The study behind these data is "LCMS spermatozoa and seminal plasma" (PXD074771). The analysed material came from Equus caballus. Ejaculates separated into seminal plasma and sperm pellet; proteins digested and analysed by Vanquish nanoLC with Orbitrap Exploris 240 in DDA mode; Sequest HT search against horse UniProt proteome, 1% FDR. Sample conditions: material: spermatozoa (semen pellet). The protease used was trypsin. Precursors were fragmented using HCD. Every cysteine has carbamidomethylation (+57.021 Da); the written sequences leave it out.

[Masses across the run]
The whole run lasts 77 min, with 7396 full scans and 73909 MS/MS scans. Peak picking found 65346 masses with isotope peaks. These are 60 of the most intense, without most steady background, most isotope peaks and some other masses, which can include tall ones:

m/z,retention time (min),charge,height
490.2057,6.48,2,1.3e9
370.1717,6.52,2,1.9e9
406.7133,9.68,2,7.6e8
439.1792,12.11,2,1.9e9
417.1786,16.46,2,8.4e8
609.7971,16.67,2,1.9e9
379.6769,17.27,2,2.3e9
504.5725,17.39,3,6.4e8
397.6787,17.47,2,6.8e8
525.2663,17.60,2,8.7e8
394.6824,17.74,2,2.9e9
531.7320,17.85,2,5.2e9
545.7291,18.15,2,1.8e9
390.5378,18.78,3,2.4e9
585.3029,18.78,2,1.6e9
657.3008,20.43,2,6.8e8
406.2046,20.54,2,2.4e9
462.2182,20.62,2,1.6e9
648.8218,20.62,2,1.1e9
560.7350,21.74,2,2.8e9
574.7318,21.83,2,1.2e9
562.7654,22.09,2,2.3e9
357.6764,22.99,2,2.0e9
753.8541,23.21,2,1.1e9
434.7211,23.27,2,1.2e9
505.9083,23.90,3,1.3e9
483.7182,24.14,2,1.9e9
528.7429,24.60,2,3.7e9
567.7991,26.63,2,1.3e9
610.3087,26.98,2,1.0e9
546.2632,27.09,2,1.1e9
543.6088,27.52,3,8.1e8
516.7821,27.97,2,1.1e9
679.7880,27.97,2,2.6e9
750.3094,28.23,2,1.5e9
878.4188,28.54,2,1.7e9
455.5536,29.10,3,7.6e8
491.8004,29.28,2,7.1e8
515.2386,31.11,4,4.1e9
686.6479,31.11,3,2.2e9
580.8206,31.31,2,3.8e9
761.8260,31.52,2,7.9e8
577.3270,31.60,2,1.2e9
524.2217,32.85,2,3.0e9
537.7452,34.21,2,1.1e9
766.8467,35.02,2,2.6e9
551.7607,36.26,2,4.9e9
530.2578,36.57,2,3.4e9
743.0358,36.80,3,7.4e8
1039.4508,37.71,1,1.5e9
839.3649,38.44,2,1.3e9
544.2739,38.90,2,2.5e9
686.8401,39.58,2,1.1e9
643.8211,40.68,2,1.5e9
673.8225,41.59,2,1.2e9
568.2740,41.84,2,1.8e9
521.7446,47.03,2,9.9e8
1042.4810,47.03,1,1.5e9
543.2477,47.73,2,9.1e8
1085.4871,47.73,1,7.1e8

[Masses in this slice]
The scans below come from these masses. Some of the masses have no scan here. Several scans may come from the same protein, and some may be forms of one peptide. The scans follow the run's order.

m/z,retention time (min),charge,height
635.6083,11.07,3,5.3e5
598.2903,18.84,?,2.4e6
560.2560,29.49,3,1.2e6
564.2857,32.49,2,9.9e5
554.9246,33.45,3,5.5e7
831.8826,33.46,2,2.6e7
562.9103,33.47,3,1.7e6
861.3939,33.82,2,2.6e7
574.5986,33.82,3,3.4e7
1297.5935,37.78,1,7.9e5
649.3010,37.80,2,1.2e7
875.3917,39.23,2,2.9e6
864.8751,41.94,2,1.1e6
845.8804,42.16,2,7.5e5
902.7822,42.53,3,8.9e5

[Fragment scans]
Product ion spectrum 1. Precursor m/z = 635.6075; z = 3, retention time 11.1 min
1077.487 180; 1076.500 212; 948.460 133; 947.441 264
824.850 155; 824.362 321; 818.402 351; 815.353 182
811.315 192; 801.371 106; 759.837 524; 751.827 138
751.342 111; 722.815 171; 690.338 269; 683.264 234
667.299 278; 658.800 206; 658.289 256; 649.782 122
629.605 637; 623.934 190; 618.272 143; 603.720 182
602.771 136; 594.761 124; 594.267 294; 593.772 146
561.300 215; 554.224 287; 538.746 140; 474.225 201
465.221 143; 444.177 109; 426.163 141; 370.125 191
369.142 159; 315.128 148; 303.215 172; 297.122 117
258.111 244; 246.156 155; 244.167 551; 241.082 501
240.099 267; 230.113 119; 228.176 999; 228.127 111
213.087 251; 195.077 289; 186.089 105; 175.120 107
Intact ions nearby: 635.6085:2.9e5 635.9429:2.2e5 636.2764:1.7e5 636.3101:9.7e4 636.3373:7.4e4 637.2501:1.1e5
Proposed sequence: QEEGQEQEEQEEERK
Confidence: confident
Source protein: Acrosin-binding protein (ACRBP, A0A9L0R2I4)
Fragment annotation:
1077.487 180 unassigned; 1076.500 212 y8; 948.460 133 unassigned; 947.441 264 y7
824.850 155 unassigned; 824.362 321 y13++; 818.402 351 y6; 815.353 182 y13-H2O++
811.315 192 b7-H2O; 801.371 106 y6-NH3; 759.837 524 y12++; 751.827 138 unassigned
751.342 111 unassigned; 722.815 171 y11-NH3++; 690.338 269 y5; 683.264 234 b6-H2O
667.299 278 y10++; 658.800 206 unassigned; 658.289 256 y10-H2O++; 649.782 122 unassigned
629.605 637 precursor-H2O+++; 623.934 190 unassigned; 618.272 143 unassigned; 603.720 182 unassigned
602.771 136 y9++; 594.761 124 unassigned; 594.267 294 y9-NH3++; 593.772 146 y9-H2O++
561.300 215 y4; 554.224 287 b5-H2O; 538.746 140 y8++; 474.225 201 y7++
465.221 143 y7-H2O++; 444.177 109 b4; 426.163 141 b4-H2O; 370.125 191 b3-NH3
369.142 159 b3-H2O; 315.128 148 internal EGQ; 303.215 172 y2; 297.122 117 internal EGQ-H2O
258.111 244 b2; 246.156 155 unassigned; 244.167 551 unassigned; 241.082 501 b2-NH3
240.099 267 b2-H2O; 230.113 119 a2; 228.176 999 unassigned; 228.127 111 unassigned
213.087 251 unassigned; 195.077 289 unassigned; 186.089 105 internal GQ; 175.120 107 unassigned

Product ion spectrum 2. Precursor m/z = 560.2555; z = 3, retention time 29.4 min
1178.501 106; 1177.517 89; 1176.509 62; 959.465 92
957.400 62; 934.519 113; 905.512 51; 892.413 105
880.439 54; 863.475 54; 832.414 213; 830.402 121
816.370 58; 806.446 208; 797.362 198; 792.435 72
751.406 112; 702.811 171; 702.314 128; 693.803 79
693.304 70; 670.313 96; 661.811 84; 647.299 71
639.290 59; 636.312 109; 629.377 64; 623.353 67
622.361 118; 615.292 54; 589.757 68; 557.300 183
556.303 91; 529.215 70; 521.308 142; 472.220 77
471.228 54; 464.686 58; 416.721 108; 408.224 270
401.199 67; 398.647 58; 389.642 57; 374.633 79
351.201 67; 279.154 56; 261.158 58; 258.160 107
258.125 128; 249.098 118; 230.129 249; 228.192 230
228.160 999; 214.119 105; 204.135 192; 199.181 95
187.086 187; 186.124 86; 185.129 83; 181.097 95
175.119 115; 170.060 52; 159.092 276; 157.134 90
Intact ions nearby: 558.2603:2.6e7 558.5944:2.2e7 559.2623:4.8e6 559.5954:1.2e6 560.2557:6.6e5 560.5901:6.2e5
Proposed sequence: AWQHM[Oxidation]EEETLGFGK
Confidence: confident
Source protein: Acrosin-binding protein (ACRBP, A0A9L0R2I4)
Fragment annotation:
1178.501 106 unassigned; 1177.517 89 unassigned; 1176.509 62 unassigned; 959.465 92 unassigned
957.400 62 unassigned; 934.519 113 unassigned; 905.512 51 unassigned; 892.413 105 unassigned
880.439 54 y8; 863.475 54 unassigned; 832.414 213 unassigned; 830.402 121 unassigned
816.370 58 unassigned; 806.446 208 unassigned; 797.362 198 unassigned; 792.435 72 unassigned
751.406 112 y7; 702.811 171 y12-NH3++; 702.314 128 y12-H2O++; 693.803 79 unassigned
693.304 70 unassigned; 670.313 96 unassigned; 661.811 84 unassigned; 647.299 71 y11++
639.290 59 unassigned; 636.312 109 unassigned; 629.377 64 unassigned; 623.353 67 unassigned
622.361 118 y6; 615.292 54 y11-CH4SO++; 589.757 68 unassigned; 557.300 183 unassigned
556.303 91 unassigned; 529.215 70 b8++; 521.308 142 y5; 472.220 77 unassigned
471.228 54 unassigned; 464.686 58 b7++; 416.721 108 unassigned; 408.224 270 y4
401.199 67 unassigned; 398.647 58 unassigned; 389.642 57 unassigned; 374.633 79 unassigned
351.201 67 y3; 279.154 56 unassigned; 261.158 58 y5++; 258.160 107 unassigned
258.125 128 b2; 249.098 118 unassigned; 230.129 249 a2; 228.192 230 unassigned
228.160 999 unassigned; 214.119 105 unassigned; 204.135 192 y2; 199.181 95 unassigned
187.086 187 unassigned; 186.124 86 y2-H2O; 185.129 83 unassigned; 181.097 95 unassigned
175.119 115 unassigned; 170.060 52 unassigned; 159.092 276 imm(W); 157.134 90 unassigned

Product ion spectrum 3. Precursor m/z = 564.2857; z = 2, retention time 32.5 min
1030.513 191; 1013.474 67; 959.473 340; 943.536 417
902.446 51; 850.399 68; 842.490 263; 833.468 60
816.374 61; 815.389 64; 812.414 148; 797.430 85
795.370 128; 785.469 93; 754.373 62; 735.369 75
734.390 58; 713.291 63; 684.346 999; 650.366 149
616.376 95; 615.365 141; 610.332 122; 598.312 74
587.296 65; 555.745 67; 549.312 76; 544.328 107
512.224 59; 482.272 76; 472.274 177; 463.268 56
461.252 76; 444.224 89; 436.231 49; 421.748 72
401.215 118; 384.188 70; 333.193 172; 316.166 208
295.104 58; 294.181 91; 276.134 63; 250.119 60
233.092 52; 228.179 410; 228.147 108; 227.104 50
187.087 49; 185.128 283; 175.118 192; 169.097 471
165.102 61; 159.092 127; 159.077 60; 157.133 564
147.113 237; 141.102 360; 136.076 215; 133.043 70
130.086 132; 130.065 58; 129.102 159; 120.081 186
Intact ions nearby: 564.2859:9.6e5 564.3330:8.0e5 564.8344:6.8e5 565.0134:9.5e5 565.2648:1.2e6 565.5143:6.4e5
Proposed sequence: PAFQPWPER
Confidence: confident
Source protein: Acrosin-binding protein (ACRBP, A0A9L0R2I4)
Fragment annotation:
1030.513 191 y8; 1013.474 67 unassigned; 959.473 340 y7; 943.536 417 unassigned
902.446 51 unassigned; 850.399 68 unassigned; 842.490 263 unassigned; 833.468 60 unassigned
816.374 61 unassigned; 815.389 64 unassigned; 812.414 148 unassigned; 797.430 85 unassigned
795.370 128 unassigned; 785.469 93 unassigned; 754.373 62 unassigned; 735.369 75 unassigned
734.390 58 unassigned; 713.291 63 unassigned; 684.346 999 y5; 650.366 149 unassigned
616.376 95 unassigned; 615.365 141 unassigned; 610.332 122 unassigned; 598.312 74 unassigned
587.296 65 y4; 555.745 67 unassigned; 549.312 76 unassigned; 544.328 107 unassigned
512.224 59 unassigned; 482.272 76 unassigned; 472.274 177 unassigned; 463.268 56 unassigned
461.252 76 unassigned; 444.224 89 b4; 436.231 49 unassigned; 421.748 72 unassigned
401.215 118 y3; 384.188 70 y3-NH3; 333.193 172 unassigned; 316.166 208 b3
295.104 58 unassigned; 294.181 91 unassigned; 276.134 63 unassigned; 250.119 60 unassigned
233.092 52 unassigned; 228.179 410 unassigned; 228.147 108 unassigned; 227.104 50 unassigned
187.087 49 unassigned; 185.128 283 unassigned; 175.118 192 y1; 169.097 471 b2
165.102 61 unassigned; 159.092 127 imm(W); 159.077 60 unassigned; 157.133 564 unassigned
147.113 237 unassigned; 141.102 360 a2; 136.076 215 unassigned; 133.043 70 unassigned
130.086 132 unassigned; 130.065 58 unassigned; 129.102 159 unassigned; 120.081 186 imm(F)

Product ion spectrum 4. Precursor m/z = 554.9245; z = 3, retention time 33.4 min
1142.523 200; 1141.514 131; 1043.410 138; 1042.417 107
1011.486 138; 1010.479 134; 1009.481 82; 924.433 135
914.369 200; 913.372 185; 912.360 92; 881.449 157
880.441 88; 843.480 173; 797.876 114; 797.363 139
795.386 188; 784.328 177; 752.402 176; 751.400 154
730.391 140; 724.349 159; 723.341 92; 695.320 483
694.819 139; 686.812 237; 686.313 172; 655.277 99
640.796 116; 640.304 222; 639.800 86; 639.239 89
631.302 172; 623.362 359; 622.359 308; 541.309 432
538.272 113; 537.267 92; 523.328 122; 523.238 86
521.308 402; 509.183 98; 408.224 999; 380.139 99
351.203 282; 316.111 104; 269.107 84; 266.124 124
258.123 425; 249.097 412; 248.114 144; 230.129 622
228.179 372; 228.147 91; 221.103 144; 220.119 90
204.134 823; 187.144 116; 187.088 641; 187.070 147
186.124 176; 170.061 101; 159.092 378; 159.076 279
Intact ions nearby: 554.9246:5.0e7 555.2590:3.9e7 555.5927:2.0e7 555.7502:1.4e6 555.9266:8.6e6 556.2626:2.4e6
Against scan 2, the neutral mass is about 15.99 Da lighter. The peaks in common include that scan's b2, y2, y3, y4, y5, y6, y7 and y8.
Proposed sequence: AWQHMEEETLGFGK
Confidence: confident
Source protein: Acrosin-binding protein (ACRBP, A0A9L0R2I4)
Fragment annotation:
1142.523 200 unassigned; 1141.514 131 unassigned; 1043.410 138 unassigned; 1042.417 107 unassigned
1011.486 138 unassigned; 1010.479 134 unassigned; 1009.481 82 y9; 924.433 135 unassigned
914.369 200 unassigned; 913.372 185 unassigned; 912.360 92 b7; 881.449 157 unassigned
880.441 88 y8; 843.480 173 unassigned; 797.876 114 unassigned; 797.363 139 unassigned
795.386 188 unassigned; 784.328 177 unassigned; 752.402 176 unassigned; 751.400 154 y7
730.391 140 unassigned; 724.349 159 unassigned; 723.341 92 unassigned; 695.320 483 unassigned
694.819 139 y12-NH3++; 686.812 237 unassigned; 686.313 172 unassigned; 655.277 99 unassigned
640.796 116 unassigned; 640.304 222 unassigned; 639.800 86 unassigned; 639.239 89 unassigned
631.302 172 unassigned; 623.362 359 unassigned; 622.359 308 y6; 541.309 432 unassigned
538.272 113 unassigned; 537.267 92 unassigned; 523.328 122 unassigned; 523.238 86 b4
521.308 402 y5; 509.183 98 unassigned; 408.224 999 y4; 380.139 99 unassigned
351.203 282 y3; 316.111 104 unassigned; 269.107 84 unassigned; 266.124 124 unassigned
258.123 425 b2; 249.097 412 unassigned; 248.114 144 unassigned; 230.129 622 a2
228.179 372 unassigned; 228.147 91 unassigned; 221.103 144 unassigned; 220.119 90 unassigned
204.134 823 y2; 187.144 116 unassigned; 187.088 641 unassigned; 187.070 147 unassigned
186.124 176 y2-H2O; 170.061 101 unassigned; 159.092 378 imm(W); 159.076 279 unassigned

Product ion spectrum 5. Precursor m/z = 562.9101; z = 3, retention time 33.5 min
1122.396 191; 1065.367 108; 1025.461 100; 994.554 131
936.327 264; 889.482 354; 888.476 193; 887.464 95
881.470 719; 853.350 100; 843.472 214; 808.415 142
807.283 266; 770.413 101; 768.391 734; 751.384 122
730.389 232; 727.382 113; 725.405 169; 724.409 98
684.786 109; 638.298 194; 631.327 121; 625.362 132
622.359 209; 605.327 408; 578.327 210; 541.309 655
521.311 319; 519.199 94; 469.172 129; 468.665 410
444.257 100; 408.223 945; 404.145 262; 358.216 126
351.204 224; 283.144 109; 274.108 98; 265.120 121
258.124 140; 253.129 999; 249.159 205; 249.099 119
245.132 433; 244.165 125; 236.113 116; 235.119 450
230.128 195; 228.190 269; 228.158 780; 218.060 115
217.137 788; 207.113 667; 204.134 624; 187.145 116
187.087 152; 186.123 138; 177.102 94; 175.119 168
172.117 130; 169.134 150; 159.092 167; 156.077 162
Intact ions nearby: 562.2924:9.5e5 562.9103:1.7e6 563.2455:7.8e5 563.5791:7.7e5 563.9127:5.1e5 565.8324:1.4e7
Relative to scan 4, this peptide measures about 23.96 Da heavier. Recurring here: that scan's b2, y2, y3, y4, y5 and y6. Shifted by that mass: scan 4's b7 to 936.327.
Proposed sequence: AWQHMEEETLGFGK, carrying an aluminium ion in place of three protons (+23.958 Da) at an undetermined site
Confidence: probable
Source protein: Acrosin-binding protein (ACRBP, A0A9L0R2I4)
Fragment annotation:
1122.396 191 unassigned; 1065.367 108 b8; 1025.461 100 unassigned; 994.554 131 unassigned
936.327 264 b7; 889.482 354 unassigned; 888.476 193 unassigned; 887.464 95 unassigned
881.470 719 unassigned; 853.350 100 unassigned; 843.472 214 unassigned; 808.415 142 unassigned
807.283 266 b6; 770.413 101 unassigned; 768.391 734 unassigned; 751.384 122 unassigned
730.389 232 unassigned; 727.382 113 unassigned; 725.405 169 unassigned; 724.409 98 unassigned
684.786 109 unassigned; 638.298 194 unassigned; 631.327 121 unassigned; 625.362 132 unassigned
622.359 209 y6; 605.327 408 y6-NH3; 578.327 210 unassigned; 541.309 655 unassigned
521.311 319 y5; 519.199 94 unassigned; 469.172 129 unassigned; 468.665 410 b7++
444.257 100 unassigned; 408.223 945 y4; 404.145 262 b6++; 358.216 126 unassigned
351.204 224 y3; 283.144 109 unassigned; 274.108 98 unassigned; 265.120 121 unassigned
258.124 140 b2; 253.129 999 unassigned; 249.159 205 unassigned; 249.099 119 unassigned
245.132 433 unassigned; 244.165 125 unassigned; 236.113 116 unassigned; 235.119 450 unassigned
230.128 195 a2; 228.190 269 unassigned; 228.158 780 unassigned; 218.060 115 unassigned
217.137 788 unassigned; 207.113 667 unassigned; 204.134 624 y2; 187.145 116 unassigned
187.087 152 unassigned; 186.123 138 y2-H2O; 177.102 94 unassigned; 175.119 168 unassigned
172.117 130 unassigned; 169.134 150 unassigned; 159.092 167 imm(W); 156.077 162 unassigned

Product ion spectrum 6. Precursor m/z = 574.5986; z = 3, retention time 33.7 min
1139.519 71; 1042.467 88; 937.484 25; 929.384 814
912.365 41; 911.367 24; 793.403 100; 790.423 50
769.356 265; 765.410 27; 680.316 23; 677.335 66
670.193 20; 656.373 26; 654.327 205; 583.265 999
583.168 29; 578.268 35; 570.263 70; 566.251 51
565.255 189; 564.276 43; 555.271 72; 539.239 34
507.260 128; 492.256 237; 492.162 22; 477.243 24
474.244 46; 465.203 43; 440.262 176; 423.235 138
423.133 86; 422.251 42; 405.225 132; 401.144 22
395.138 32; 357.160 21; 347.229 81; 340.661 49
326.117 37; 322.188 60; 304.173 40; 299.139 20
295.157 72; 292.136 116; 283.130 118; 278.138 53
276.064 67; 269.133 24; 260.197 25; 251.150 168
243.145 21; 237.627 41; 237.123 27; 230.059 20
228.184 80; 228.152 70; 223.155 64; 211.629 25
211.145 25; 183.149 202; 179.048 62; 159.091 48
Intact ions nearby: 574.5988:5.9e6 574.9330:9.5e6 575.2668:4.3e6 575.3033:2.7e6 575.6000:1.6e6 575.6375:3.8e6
Proposed sequence: HLATCPLCDFCSLK
Confidence: confident
Source protein: Acrosin-binding protein (ACRBP, A0A9L0R2I4)
Fragment annotation:
1139.519 71 y9; 1042.467 88 y8; 937.484 25 unassigned; 929.384 814 y7
912.365 41 y7-NH3; 911.367 24 y7-H2O; 793.403 100 b7; 790.423 50 unassigned
769.356 265 y6; 765.410 27 a7; 680.316 23 b6; 677.335 66 unassigned
670.193 20 unassigned; 656.373 26 unassigned; 654.327 205 y5; 583.265 999 b5
583.168 29 unassigned; 578.268 35 unassigned; 570.263 70 y9++; 566.251 51 unassigned
565.255 189 b5-H2O; 564.276 43 unassigned; 555.271 72 a5; 539.239 34 unassigned
507.260 128 y4; 492.256 237 unassigned; 492.162 22 unassigned; 477.243 24 unassigned
474.244 46 unassigned; 465.203 43 unassigned; 440.262 176 unassigned; 423.235 138 b4
423.133 86 internal CDF; 422.251 42 unassigned; 405.225 132 b4-H2O; 401.144 22 unassigned
395.138 32 internal FCS; 357.160 21 unassigned; 347.229 81 y3; 340.661 49 b6++
326.117 37 unassigned; 322.188 60 b3; 304.173 40 b3-H2O; 299.139 20 unassigned
295.157 72 unassigned; 292.136 116 b5++; 283.130 118 b5-H2O++; 278.138 53 unassigned
276.064 67 internal CD; 269.133 24 unassigned; 260.197 25 y2; 251.150 168 b2
243.145 21 unassigned; 237.627 41 unassigned; 237.123 27 unassigned; 230.059 20 unassigned
228.184 80 unassigned; 228.152 70 unassigned; 223.155 64 a2; 211.629 25 unassigned
211.145 25 internal PL; 183.149 202 internal PL-CO; 179.048 62 unassigned; 159.091 48 unassigned
Apparently also in the isolation window: HNPTGAVLFMGQINKP/3 at m/z 575.30, with b6 578.268, y6 656.373, b7 677.335, b8 790.423, b9 937.484

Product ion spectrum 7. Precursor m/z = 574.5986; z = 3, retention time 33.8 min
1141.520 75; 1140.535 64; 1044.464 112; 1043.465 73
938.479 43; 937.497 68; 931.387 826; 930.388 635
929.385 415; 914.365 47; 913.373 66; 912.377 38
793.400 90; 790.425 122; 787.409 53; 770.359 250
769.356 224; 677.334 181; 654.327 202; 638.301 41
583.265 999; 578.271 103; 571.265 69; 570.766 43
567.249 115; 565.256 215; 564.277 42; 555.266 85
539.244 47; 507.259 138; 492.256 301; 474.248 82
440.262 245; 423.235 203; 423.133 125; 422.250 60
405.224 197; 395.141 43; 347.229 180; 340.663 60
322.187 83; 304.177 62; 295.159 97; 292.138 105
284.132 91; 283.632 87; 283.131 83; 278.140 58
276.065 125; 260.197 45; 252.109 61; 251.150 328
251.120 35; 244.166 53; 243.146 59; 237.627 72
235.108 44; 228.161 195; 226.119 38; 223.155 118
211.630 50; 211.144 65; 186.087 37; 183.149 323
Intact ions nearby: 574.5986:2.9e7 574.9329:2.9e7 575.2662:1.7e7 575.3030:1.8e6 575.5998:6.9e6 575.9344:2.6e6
The same precursor as scan 6 and at about the same time. Recurring here: scan 6's b6++, b7, y2, y3, y4, y5, y6 and y7.
Proposed sequence: HLATCPLCDFCSLK
Confidence: confident
Source protein: Acrosin-binding protein (ACRBP, A0A9L0R2I4)
Fragment annotation:
1141.520 75 unassigned; 1140.535 64 unassigned; 1044.464 112 unassigned; 1043.465 73 unassigned
938.479 43 unassigned; 937.497 68 unassigned; 931.387 826 unassigned; 930.388 635 unassigned
929.385 415 y7; 914.365 47 unassigned; 913.373 66 unassigned; 912.377 38 unassigned
793.400 90 b7; 790.425 122 unassigned; 787.409 53 unassigned; 770.359 250 unassigned
769.356 224 y6; 677.334 181 unassigned; 654.327 202 y5; 638.301 41 unassigned
583.265 999 b5; 578.271 103 unassigned; 571.265 69 unassigned; 570.766 43 unassigned
567.249 115 unassigned; 565.256 215 b5-H2O; 564.277 42 unassigned; 555.266 85 unassigned
539.244 47 unassigned; 507.259 138 y4; 492.256 301 unassigned; 474.248 82 unassigned
440.262 245 unassigned; 423.235 203 b4; 423.133 125 internal CDF; 422.250 60 unassigned
405.224 197 b4-H2O; 395.141 43 internal FCS; 347.229 180 y3; 340.663 60 b6++
322.187 83 b3; 304.177 62 b3-H2O; 295.159 97 unassigned; 292.138 105 b5++
284.132 91 unassigned; 283.632 87 unassigned; 283.131 83 b5-H2O++; 278.140 58 unassigned
276.065 125 internal CD; 260.197 45 y2; 252.109 61 unassigned; 251.150 328 b2
251.120 35 unassigned; 244.166 53 unassigned; 243.146 59 unassigned; 237.627 72 unassigned
235.108 44 unassigned; 228.161 195 unassigned; 226.119 38 unassigned; 223.155 118 a2
211.630 50 unassigned; 211.144 65 internal PL; 186.087 37 unassigned; 183.149 323 internal PL-CO
Apparently also in the isolation window: HNPTGAVLFMGQINKP/3 at m/z 575.30, with y2 244.166, b2 252.109, b6 578.271, b7 677.334, y7 787.409, b8 790.425

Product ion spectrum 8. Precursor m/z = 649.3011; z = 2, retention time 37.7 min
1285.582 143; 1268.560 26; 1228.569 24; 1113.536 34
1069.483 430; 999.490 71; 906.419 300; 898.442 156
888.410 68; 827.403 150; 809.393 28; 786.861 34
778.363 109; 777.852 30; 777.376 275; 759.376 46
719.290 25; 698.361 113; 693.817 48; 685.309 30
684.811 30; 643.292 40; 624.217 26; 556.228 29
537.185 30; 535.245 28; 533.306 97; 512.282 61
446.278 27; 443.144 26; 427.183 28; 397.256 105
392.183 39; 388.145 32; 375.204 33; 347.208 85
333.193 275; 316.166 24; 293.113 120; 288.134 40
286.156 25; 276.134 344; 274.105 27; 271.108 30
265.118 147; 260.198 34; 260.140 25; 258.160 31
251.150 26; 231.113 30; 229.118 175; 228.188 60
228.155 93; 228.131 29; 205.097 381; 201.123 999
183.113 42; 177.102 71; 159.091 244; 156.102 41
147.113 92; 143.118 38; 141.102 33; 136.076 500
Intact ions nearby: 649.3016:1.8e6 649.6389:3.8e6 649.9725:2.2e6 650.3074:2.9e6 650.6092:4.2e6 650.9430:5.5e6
Proposed sequence: DIYEEDSIWK
Confidence: confident
Source protein: Acrosin-binding protein (ACRBP, A0A9L0R2I4)
Fragment annotation:
1285.582 143 unassigned; 1268.560 26 unassigned; 1228.569 24 unassigned; 1113.536 34 unassigned
1069.483 430 y8; 999.490 71 unassigned; 906.419 300 y7; 898.442 156 unassigned
888.410 68 y7-H2O; 827.403 150 unassigned; 809.393 28 unassigned; 786.861 34 unassigned
778.363 109 unassigned; 777.852 30 unassigned; 777.376 275 y6; 759.376 46 unassigned
719.290 25 unassigned; 698.361 113 unassigned; 693.817 48 unassigned; 685.309 30 unassigned
684.811 30 unassigned; 643.292 40 unassigned; 624.217 26 unassigned; 556.228 29 unassigned
537.185 30 internal YEED; 535.245 28 y8++; 533.306 97 y4; 512.282 61 unassigned
446.278 27 y3; 443.144 26 unassigned; 427.183 28 unassigned; 397.256 105 unassigned
392.183 39 b3; 388.145 32 unassigned; 375.204 33 unassigned; 347.208 85 unassigned
333.193 275 y2; 316.166 24 y2-NH3; 293.113 120 internal YE; 288.134 40 unassigned
286.156 25 unassigned; 276.134 344 unassigned; 274.105 27 unassigned; 271.108 30 unassigned
265.118 147 internal YE-CO; 260.198 34 unassigned; 260.140 25 unassigned; 258.160 31 unassigned
251.150 26 unassigned; 231.113 30 unassigned; 229.118 175 b2; 228.188 60 unassigned
228.155 93 unassigned; 228.131 29 unassigned; 205.097 381 unassigned; 201.123 999 a2
183.113 42 unassigned; 177.102 71 unassigned; 159.091 244 imm(W); 156.102 41 unassigned
147.113 92 y1; 143.118 38 unassigned; 141.102 33 unassigned; 136.076 500 imm(Y)

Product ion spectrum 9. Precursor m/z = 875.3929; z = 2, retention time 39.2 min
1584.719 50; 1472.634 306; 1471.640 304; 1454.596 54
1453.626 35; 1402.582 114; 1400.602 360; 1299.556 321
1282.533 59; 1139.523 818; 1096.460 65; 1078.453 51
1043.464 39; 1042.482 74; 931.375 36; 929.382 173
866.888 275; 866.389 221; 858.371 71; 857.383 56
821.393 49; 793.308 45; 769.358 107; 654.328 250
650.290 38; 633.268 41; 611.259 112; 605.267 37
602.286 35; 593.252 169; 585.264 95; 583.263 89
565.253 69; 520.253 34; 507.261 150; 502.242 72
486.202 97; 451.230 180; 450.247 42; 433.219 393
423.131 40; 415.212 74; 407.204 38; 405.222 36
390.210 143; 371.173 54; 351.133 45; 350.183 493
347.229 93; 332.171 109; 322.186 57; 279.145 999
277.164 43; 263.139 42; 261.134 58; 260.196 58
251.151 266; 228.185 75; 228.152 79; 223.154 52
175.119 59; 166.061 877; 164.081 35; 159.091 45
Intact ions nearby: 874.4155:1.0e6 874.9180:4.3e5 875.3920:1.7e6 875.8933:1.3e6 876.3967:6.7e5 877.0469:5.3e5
Against scan 6, this peptide measures about 28.00 Da heavier. The peaks in common include that scan's y2, y3, y4, y5, y6, y7, y8 and y9. Moved by the same mass: that scan's b2 to 279.145, b3 to 350.183, b4 to 451.230, b5 to 611.259, b7 to 821.393.
Proposed sequence: [Formyl]-HLATCPLCDFCSLK
Confidence: probable
Source protein: Acrosin-binding protein (ACRBP, A0A9L0R2I4)
Fragment annotation:
1584.719 50 y13; 1472.634 306 y12 iso1; 1471.640 304 y12; 1454.596 54 y12-NH3
1453.626 35 y12-H2O; 1402.582 114 unassigned; 1400.602 360 y11; 1299.556 321 y10
1282.533 59 y10-NH3; 1139.523 818 y9; 1096.460 65 b9; 1078.453 51 b9-H2O
1043.464 39 unassigned; 1042.482 74 y8; 931.375 36 unassigned; 929.382 173 y7
866.888 275 precursor-NH3++; 866.389 221 precursor-H2O++; 858.371 71 unassigned; 857.383 56 unassigned
821.393 49 b7; 793.308 45 unassigned; 769.358 107 y6; 654.328 250 y5
650.290 38 unassigned; 633.268 41 internal PLCDF; 611.259 112 b5; 605.267 37 unassigned
602.286 35 unassigned; 593.252 169 b5-H2O; 585.264 95 unassigned; 583.263 89 a5
565.253 69 unassigned; 520.253 34 unassigned; 507.261 150 y4; 502.242 72 unassigned
486.202 97 internal PLCD; 451.230 180 b4; 450.247 42 unassigned; 433.219 393 b4-H2O
423.131 40 internal CDF; 415.212 74 unassigned; 407.204 38 unassigned; 405.222 36 unassigned
390.210 143 unassigned; 371.173 54 internal CPL; 351.133 45 unassigned; 350.183 493 b3
347.229 93 y3; 332.171 109 b3-H2O; 322.186 57 a3; 279.145 999 b2
277.164 43 unassigned; 263.139 42 unassigned; 261.134 58 b2-H2O; 260.196 58 y2
251.151 266 a2; 228.185 75 unassigned; 228.152 79 unassigned; 223.154 52 unassigned
175.119 59 unassigned; 166.061 877 b1; 164.081 35 unassigned; 159.091 45 unassigned

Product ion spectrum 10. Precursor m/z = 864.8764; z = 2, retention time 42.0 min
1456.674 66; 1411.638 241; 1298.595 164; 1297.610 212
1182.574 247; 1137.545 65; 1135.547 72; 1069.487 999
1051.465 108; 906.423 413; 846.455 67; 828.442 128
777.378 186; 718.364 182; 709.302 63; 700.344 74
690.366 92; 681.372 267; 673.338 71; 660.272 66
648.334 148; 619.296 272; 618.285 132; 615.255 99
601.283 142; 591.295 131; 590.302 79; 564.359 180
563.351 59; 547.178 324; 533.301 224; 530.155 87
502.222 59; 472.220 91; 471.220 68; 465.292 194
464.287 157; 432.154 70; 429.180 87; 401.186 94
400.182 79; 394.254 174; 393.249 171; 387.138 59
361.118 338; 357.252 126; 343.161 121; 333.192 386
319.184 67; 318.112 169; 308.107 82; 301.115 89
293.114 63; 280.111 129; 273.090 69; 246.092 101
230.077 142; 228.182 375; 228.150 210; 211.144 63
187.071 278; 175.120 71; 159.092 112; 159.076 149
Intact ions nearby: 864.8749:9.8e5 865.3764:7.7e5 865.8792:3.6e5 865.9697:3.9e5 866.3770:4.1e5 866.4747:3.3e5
Relative to scan 8, the neutral mass is about 431.15 Da heavier. Shared peaks include that scan's y2, y4, y6, y7 and y8. Shifted by that mass: scan 8's b2 to 660.272 (b6 here).
Proposed sequence: DAMNDIYEEDSIWK
Confidence: confident
Source protein: Acrosin-binding protein (ACRBP, A0A9L0R2I4)
Fragment annotation:
1456.674 66 unassigned; 1411.638 241 y11; 1298.595 164 unassigned; 1297.610 212 y10
1182.574 247 y9; 1137.545 65 unassigned; 1135.547 72 unassigned; 1069.487 999 y8
1051.465 108 y8-H2O; 906.423 413 y7; 846.455 67 unassigned; 828.442 128 unassigned
777.378 186 y6; 718.364 182 unassigned; 709.302 63 unassigned; 700.344 74 unassigned
690.366 92 unassigned; 681.372 267 unassigned; 673.338 71 unassigned; 660.272 66 b6
648.334 148 y5; 619.296 272 unassigned; 618.285 132 unassigned; 615.255 99 unassigned
601.283 142 unassigned; 591.295 131 unassigned; 590.302 79 unassigned; 564.359 180 unassigned
563.351 59 unassigned; 547.178 324 b5; 533.301 224 y4; 530.155 87 b5-NH3
502.222 59 unassigned; 472.220 91 unassigned; 471.220 68 unassigned; 465.292 194 unassigned
464.287 157 unassigned; 432.154 70 b4; 429.180 87 unassigned; 401.186 94 unassigned
400.182 79 unassigned; 394.254 174 unassigned; 393.249 171 unassigned; 387.138 59 unassigned
361.118 338 internal MND; 357.252 126 unassigned; 343.161 121 internal NDI; 333.192 386 y2
319.184 67 unassigned; 318.112 169 b3; 308.107 82 unassigned; 301.115 89 unassigned
293.114 63 internal YE; 280.111 129 unassigned; 273.090 69 unassigned; 246.092 101 internal MN
230.077 142 internal ND; 228.182 375 unassigned; 228.150 210 unassigned; 211.144 63 unassigned
187.071 278 b2; 175.120 71 unassigned; 159.092 112 imm(W); 159.076 149 a2

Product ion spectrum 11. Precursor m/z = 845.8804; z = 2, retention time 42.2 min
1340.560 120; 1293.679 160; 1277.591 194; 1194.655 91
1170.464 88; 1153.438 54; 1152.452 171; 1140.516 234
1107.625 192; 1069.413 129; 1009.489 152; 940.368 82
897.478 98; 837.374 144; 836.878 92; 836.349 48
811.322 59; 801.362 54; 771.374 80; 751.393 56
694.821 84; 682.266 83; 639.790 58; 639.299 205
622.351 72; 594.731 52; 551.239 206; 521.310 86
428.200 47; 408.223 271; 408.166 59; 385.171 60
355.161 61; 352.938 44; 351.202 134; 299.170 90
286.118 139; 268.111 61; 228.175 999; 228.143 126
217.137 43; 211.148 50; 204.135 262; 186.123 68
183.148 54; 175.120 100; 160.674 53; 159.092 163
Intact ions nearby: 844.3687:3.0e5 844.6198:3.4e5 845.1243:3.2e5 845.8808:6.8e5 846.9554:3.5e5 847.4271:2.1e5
Against scan 4, this peptide measures about 27.99 Da heavier. The peaks in common include scan 4's y2, y3, y4, y5, y6, y7 and y9. Shifted by that mass: scan 4's b2 to 286.118, b4 to 551.239, b7 to 940.368.
Proposed sequence: [Formyl]-AWQHMEEETLGFGK
Confidence: likely
Source protein: Acrosin-binding protein (ACRBP, A0A9L0R2I4), if the peptide is right
Fragment annotation:
1340.560 120 b11; 1293.679 160 unassigned; 1277.591 194 y11; 1194.655 91 unassigned
1170.464 88 b9; 1153.438 54 b9-NH3; 1152.452 171 b9-H2O; 1140.516 234 y10
1107.625 192 unassigned; 1069.413 129 b8; 1009.489 152 y9; 940.368 82 b7
897.478 98 unassigned; 837.374 144 precursor-NH3++; 836.878 92 precursor-H2O++; 836.349 48 unassigned
811.322 59 b6; 801.362 54 unassigned; 771.374 80 unassigned; 751.393 56 y7
694.821 84 y12-NH3++; 682.266 83 b5; 639.790 58 unassigned; 639.299 205 y11++
622.351 72 y6; 594.731 52 unassigned; 551.239 206 b4; 521.310 86 y5
428.200 47 unassigned; 408.223 271 y4; 408.166 59 unassigned; 385.171 60 unassigned
355.161 61 unassigned; 352.938 44 unassigned; 351.202 134 y3; 299.170 90 unassigned
286.118 139 b2; 268.111 61 b2-H2O; 228.175 999 unassigned; 228.143 126 unassigned
217.137 43 unassigned; 211.148 50 unassigned; 204.135 262 y2; 186.123 68 y2-H2O
183.148 54 unassigned; 175.120 100 unassigned; 160.674 53 unassigned; 159.092 163 imm(W)

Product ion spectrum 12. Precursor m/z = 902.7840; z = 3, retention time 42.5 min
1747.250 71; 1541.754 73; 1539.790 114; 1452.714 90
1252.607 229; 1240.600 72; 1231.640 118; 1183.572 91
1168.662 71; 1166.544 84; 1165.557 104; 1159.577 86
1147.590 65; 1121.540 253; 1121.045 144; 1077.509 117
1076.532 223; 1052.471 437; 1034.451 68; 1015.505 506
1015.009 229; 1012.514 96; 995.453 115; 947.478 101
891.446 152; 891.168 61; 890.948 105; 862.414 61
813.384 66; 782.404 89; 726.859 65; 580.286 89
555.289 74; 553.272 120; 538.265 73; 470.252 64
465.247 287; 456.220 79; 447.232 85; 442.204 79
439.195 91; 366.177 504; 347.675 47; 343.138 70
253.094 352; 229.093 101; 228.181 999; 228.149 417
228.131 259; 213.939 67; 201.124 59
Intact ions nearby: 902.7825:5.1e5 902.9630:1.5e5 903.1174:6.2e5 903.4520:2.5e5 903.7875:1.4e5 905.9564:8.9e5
Proposed sequence: LNNNVEELLQSSLSLGGQEQGPDHK
Confidence: probable
Source protein: Acrosin-binding protein (ACRBP, A0A9L0R2I4)
Fragment annotation:
1747.250 71 unassigned; 1541.754 73 b14; 1539.790 114 unassigned; 1452.714 90 y14
1252.607 229 y12; 1240.600 72 unassigned; 1231.640 118 unassigned; 1183.572 91 unassigned
1168.662 71 unassigned; 1166.544 84 unassigned; 1165.557 104 y11; 1159.577 86 unassigned
1147.590 65 unassigned; 1121.540 253 unassigned; 1121.045 144 unassigned; 1077.509 117 unassigned
1076.532 223 y20++; 1052.471 437 y10; 1034.451 68 y10-H2O; 1015.505 506 unassigned
1015.009 229 unassigned; 1012.514 96 unassigned; 995.453 115 y9; 947.478 101 y18++
891.446 152 y17++ iso1; 891.168 61 unassigned; 890.948 105 y17++; 862.414 61 unassigned
813.384 66 b7; 782.404 89 unassigned; 726.859 65 y14++; 580.286 89 unassigned
555.289 74 b5; 553.272 120 y5; 538.265 73 b5-NH3; 470.252 64 unassigned
465.247 287 unassigned; 456.220 79 b4; 447.232 85 unassigned; 442.204 79 internal NNNV
439.195 91 b4-NH3; 366.177 504 unassigned; 347.675 47 unassigned; 343.138 70 internal NNN
253.094 352 unassigned; 229.093 101 unassigned; 228.181 999 unassigned; 228.149 417 unassigned
228.131 259 b2; 213.939 67 unassigned; 201.124 59 unassigned

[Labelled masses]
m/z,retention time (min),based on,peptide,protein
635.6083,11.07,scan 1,QEEGQEQEEQEEERK,ACRBP
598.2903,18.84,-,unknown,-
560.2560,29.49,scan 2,AWQHM[Oxidation]EEETLGFGK,ACRBP
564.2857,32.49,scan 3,PAFQPWPER,ACRBP
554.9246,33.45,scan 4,AWQHMEEETLGFGK,ACRBP
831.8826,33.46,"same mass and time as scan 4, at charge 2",AWQHMEEETLGFGK,ACRBP
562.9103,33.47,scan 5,"AWQHMEEETLGFGK and an aluminium ion in place of three protons (+23.958 Da), position not fixed by the fragments",ACRBP
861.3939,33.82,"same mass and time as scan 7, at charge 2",HLATCPLCDFCSLK,ACRBP
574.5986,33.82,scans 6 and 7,HLATCPLCDFCSLK,ACRBP
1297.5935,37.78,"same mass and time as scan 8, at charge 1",DIYEEDSIWK,ACRBP
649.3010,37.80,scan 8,DIYEEDSIWK,ACRBP
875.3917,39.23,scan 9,[Formyl]-HLATCPLCDFCSLK,ACRBP
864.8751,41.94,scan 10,DAMNDIYEEDSIWK,ACRBP
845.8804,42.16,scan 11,[Formyl]-AWQHMEEETLGFGK (uncertain),"ACRBP, if the peptide is right"
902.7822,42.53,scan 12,LNNNVEELLQSSLSLGGQEQGPDHK,ACRBP

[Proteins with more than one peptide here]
- Scans 1, 2, 3, 4, 5, 6, 7, 8, 9, 10 and 12: 7 peptides of Acrosin-binding protein (ACRBP, A0A9L0R2I4). These scans cover residues 296-329, 346-360, 429-442, 478-491 and 501-514 of its 676 residues. Scan 11 may belong here too.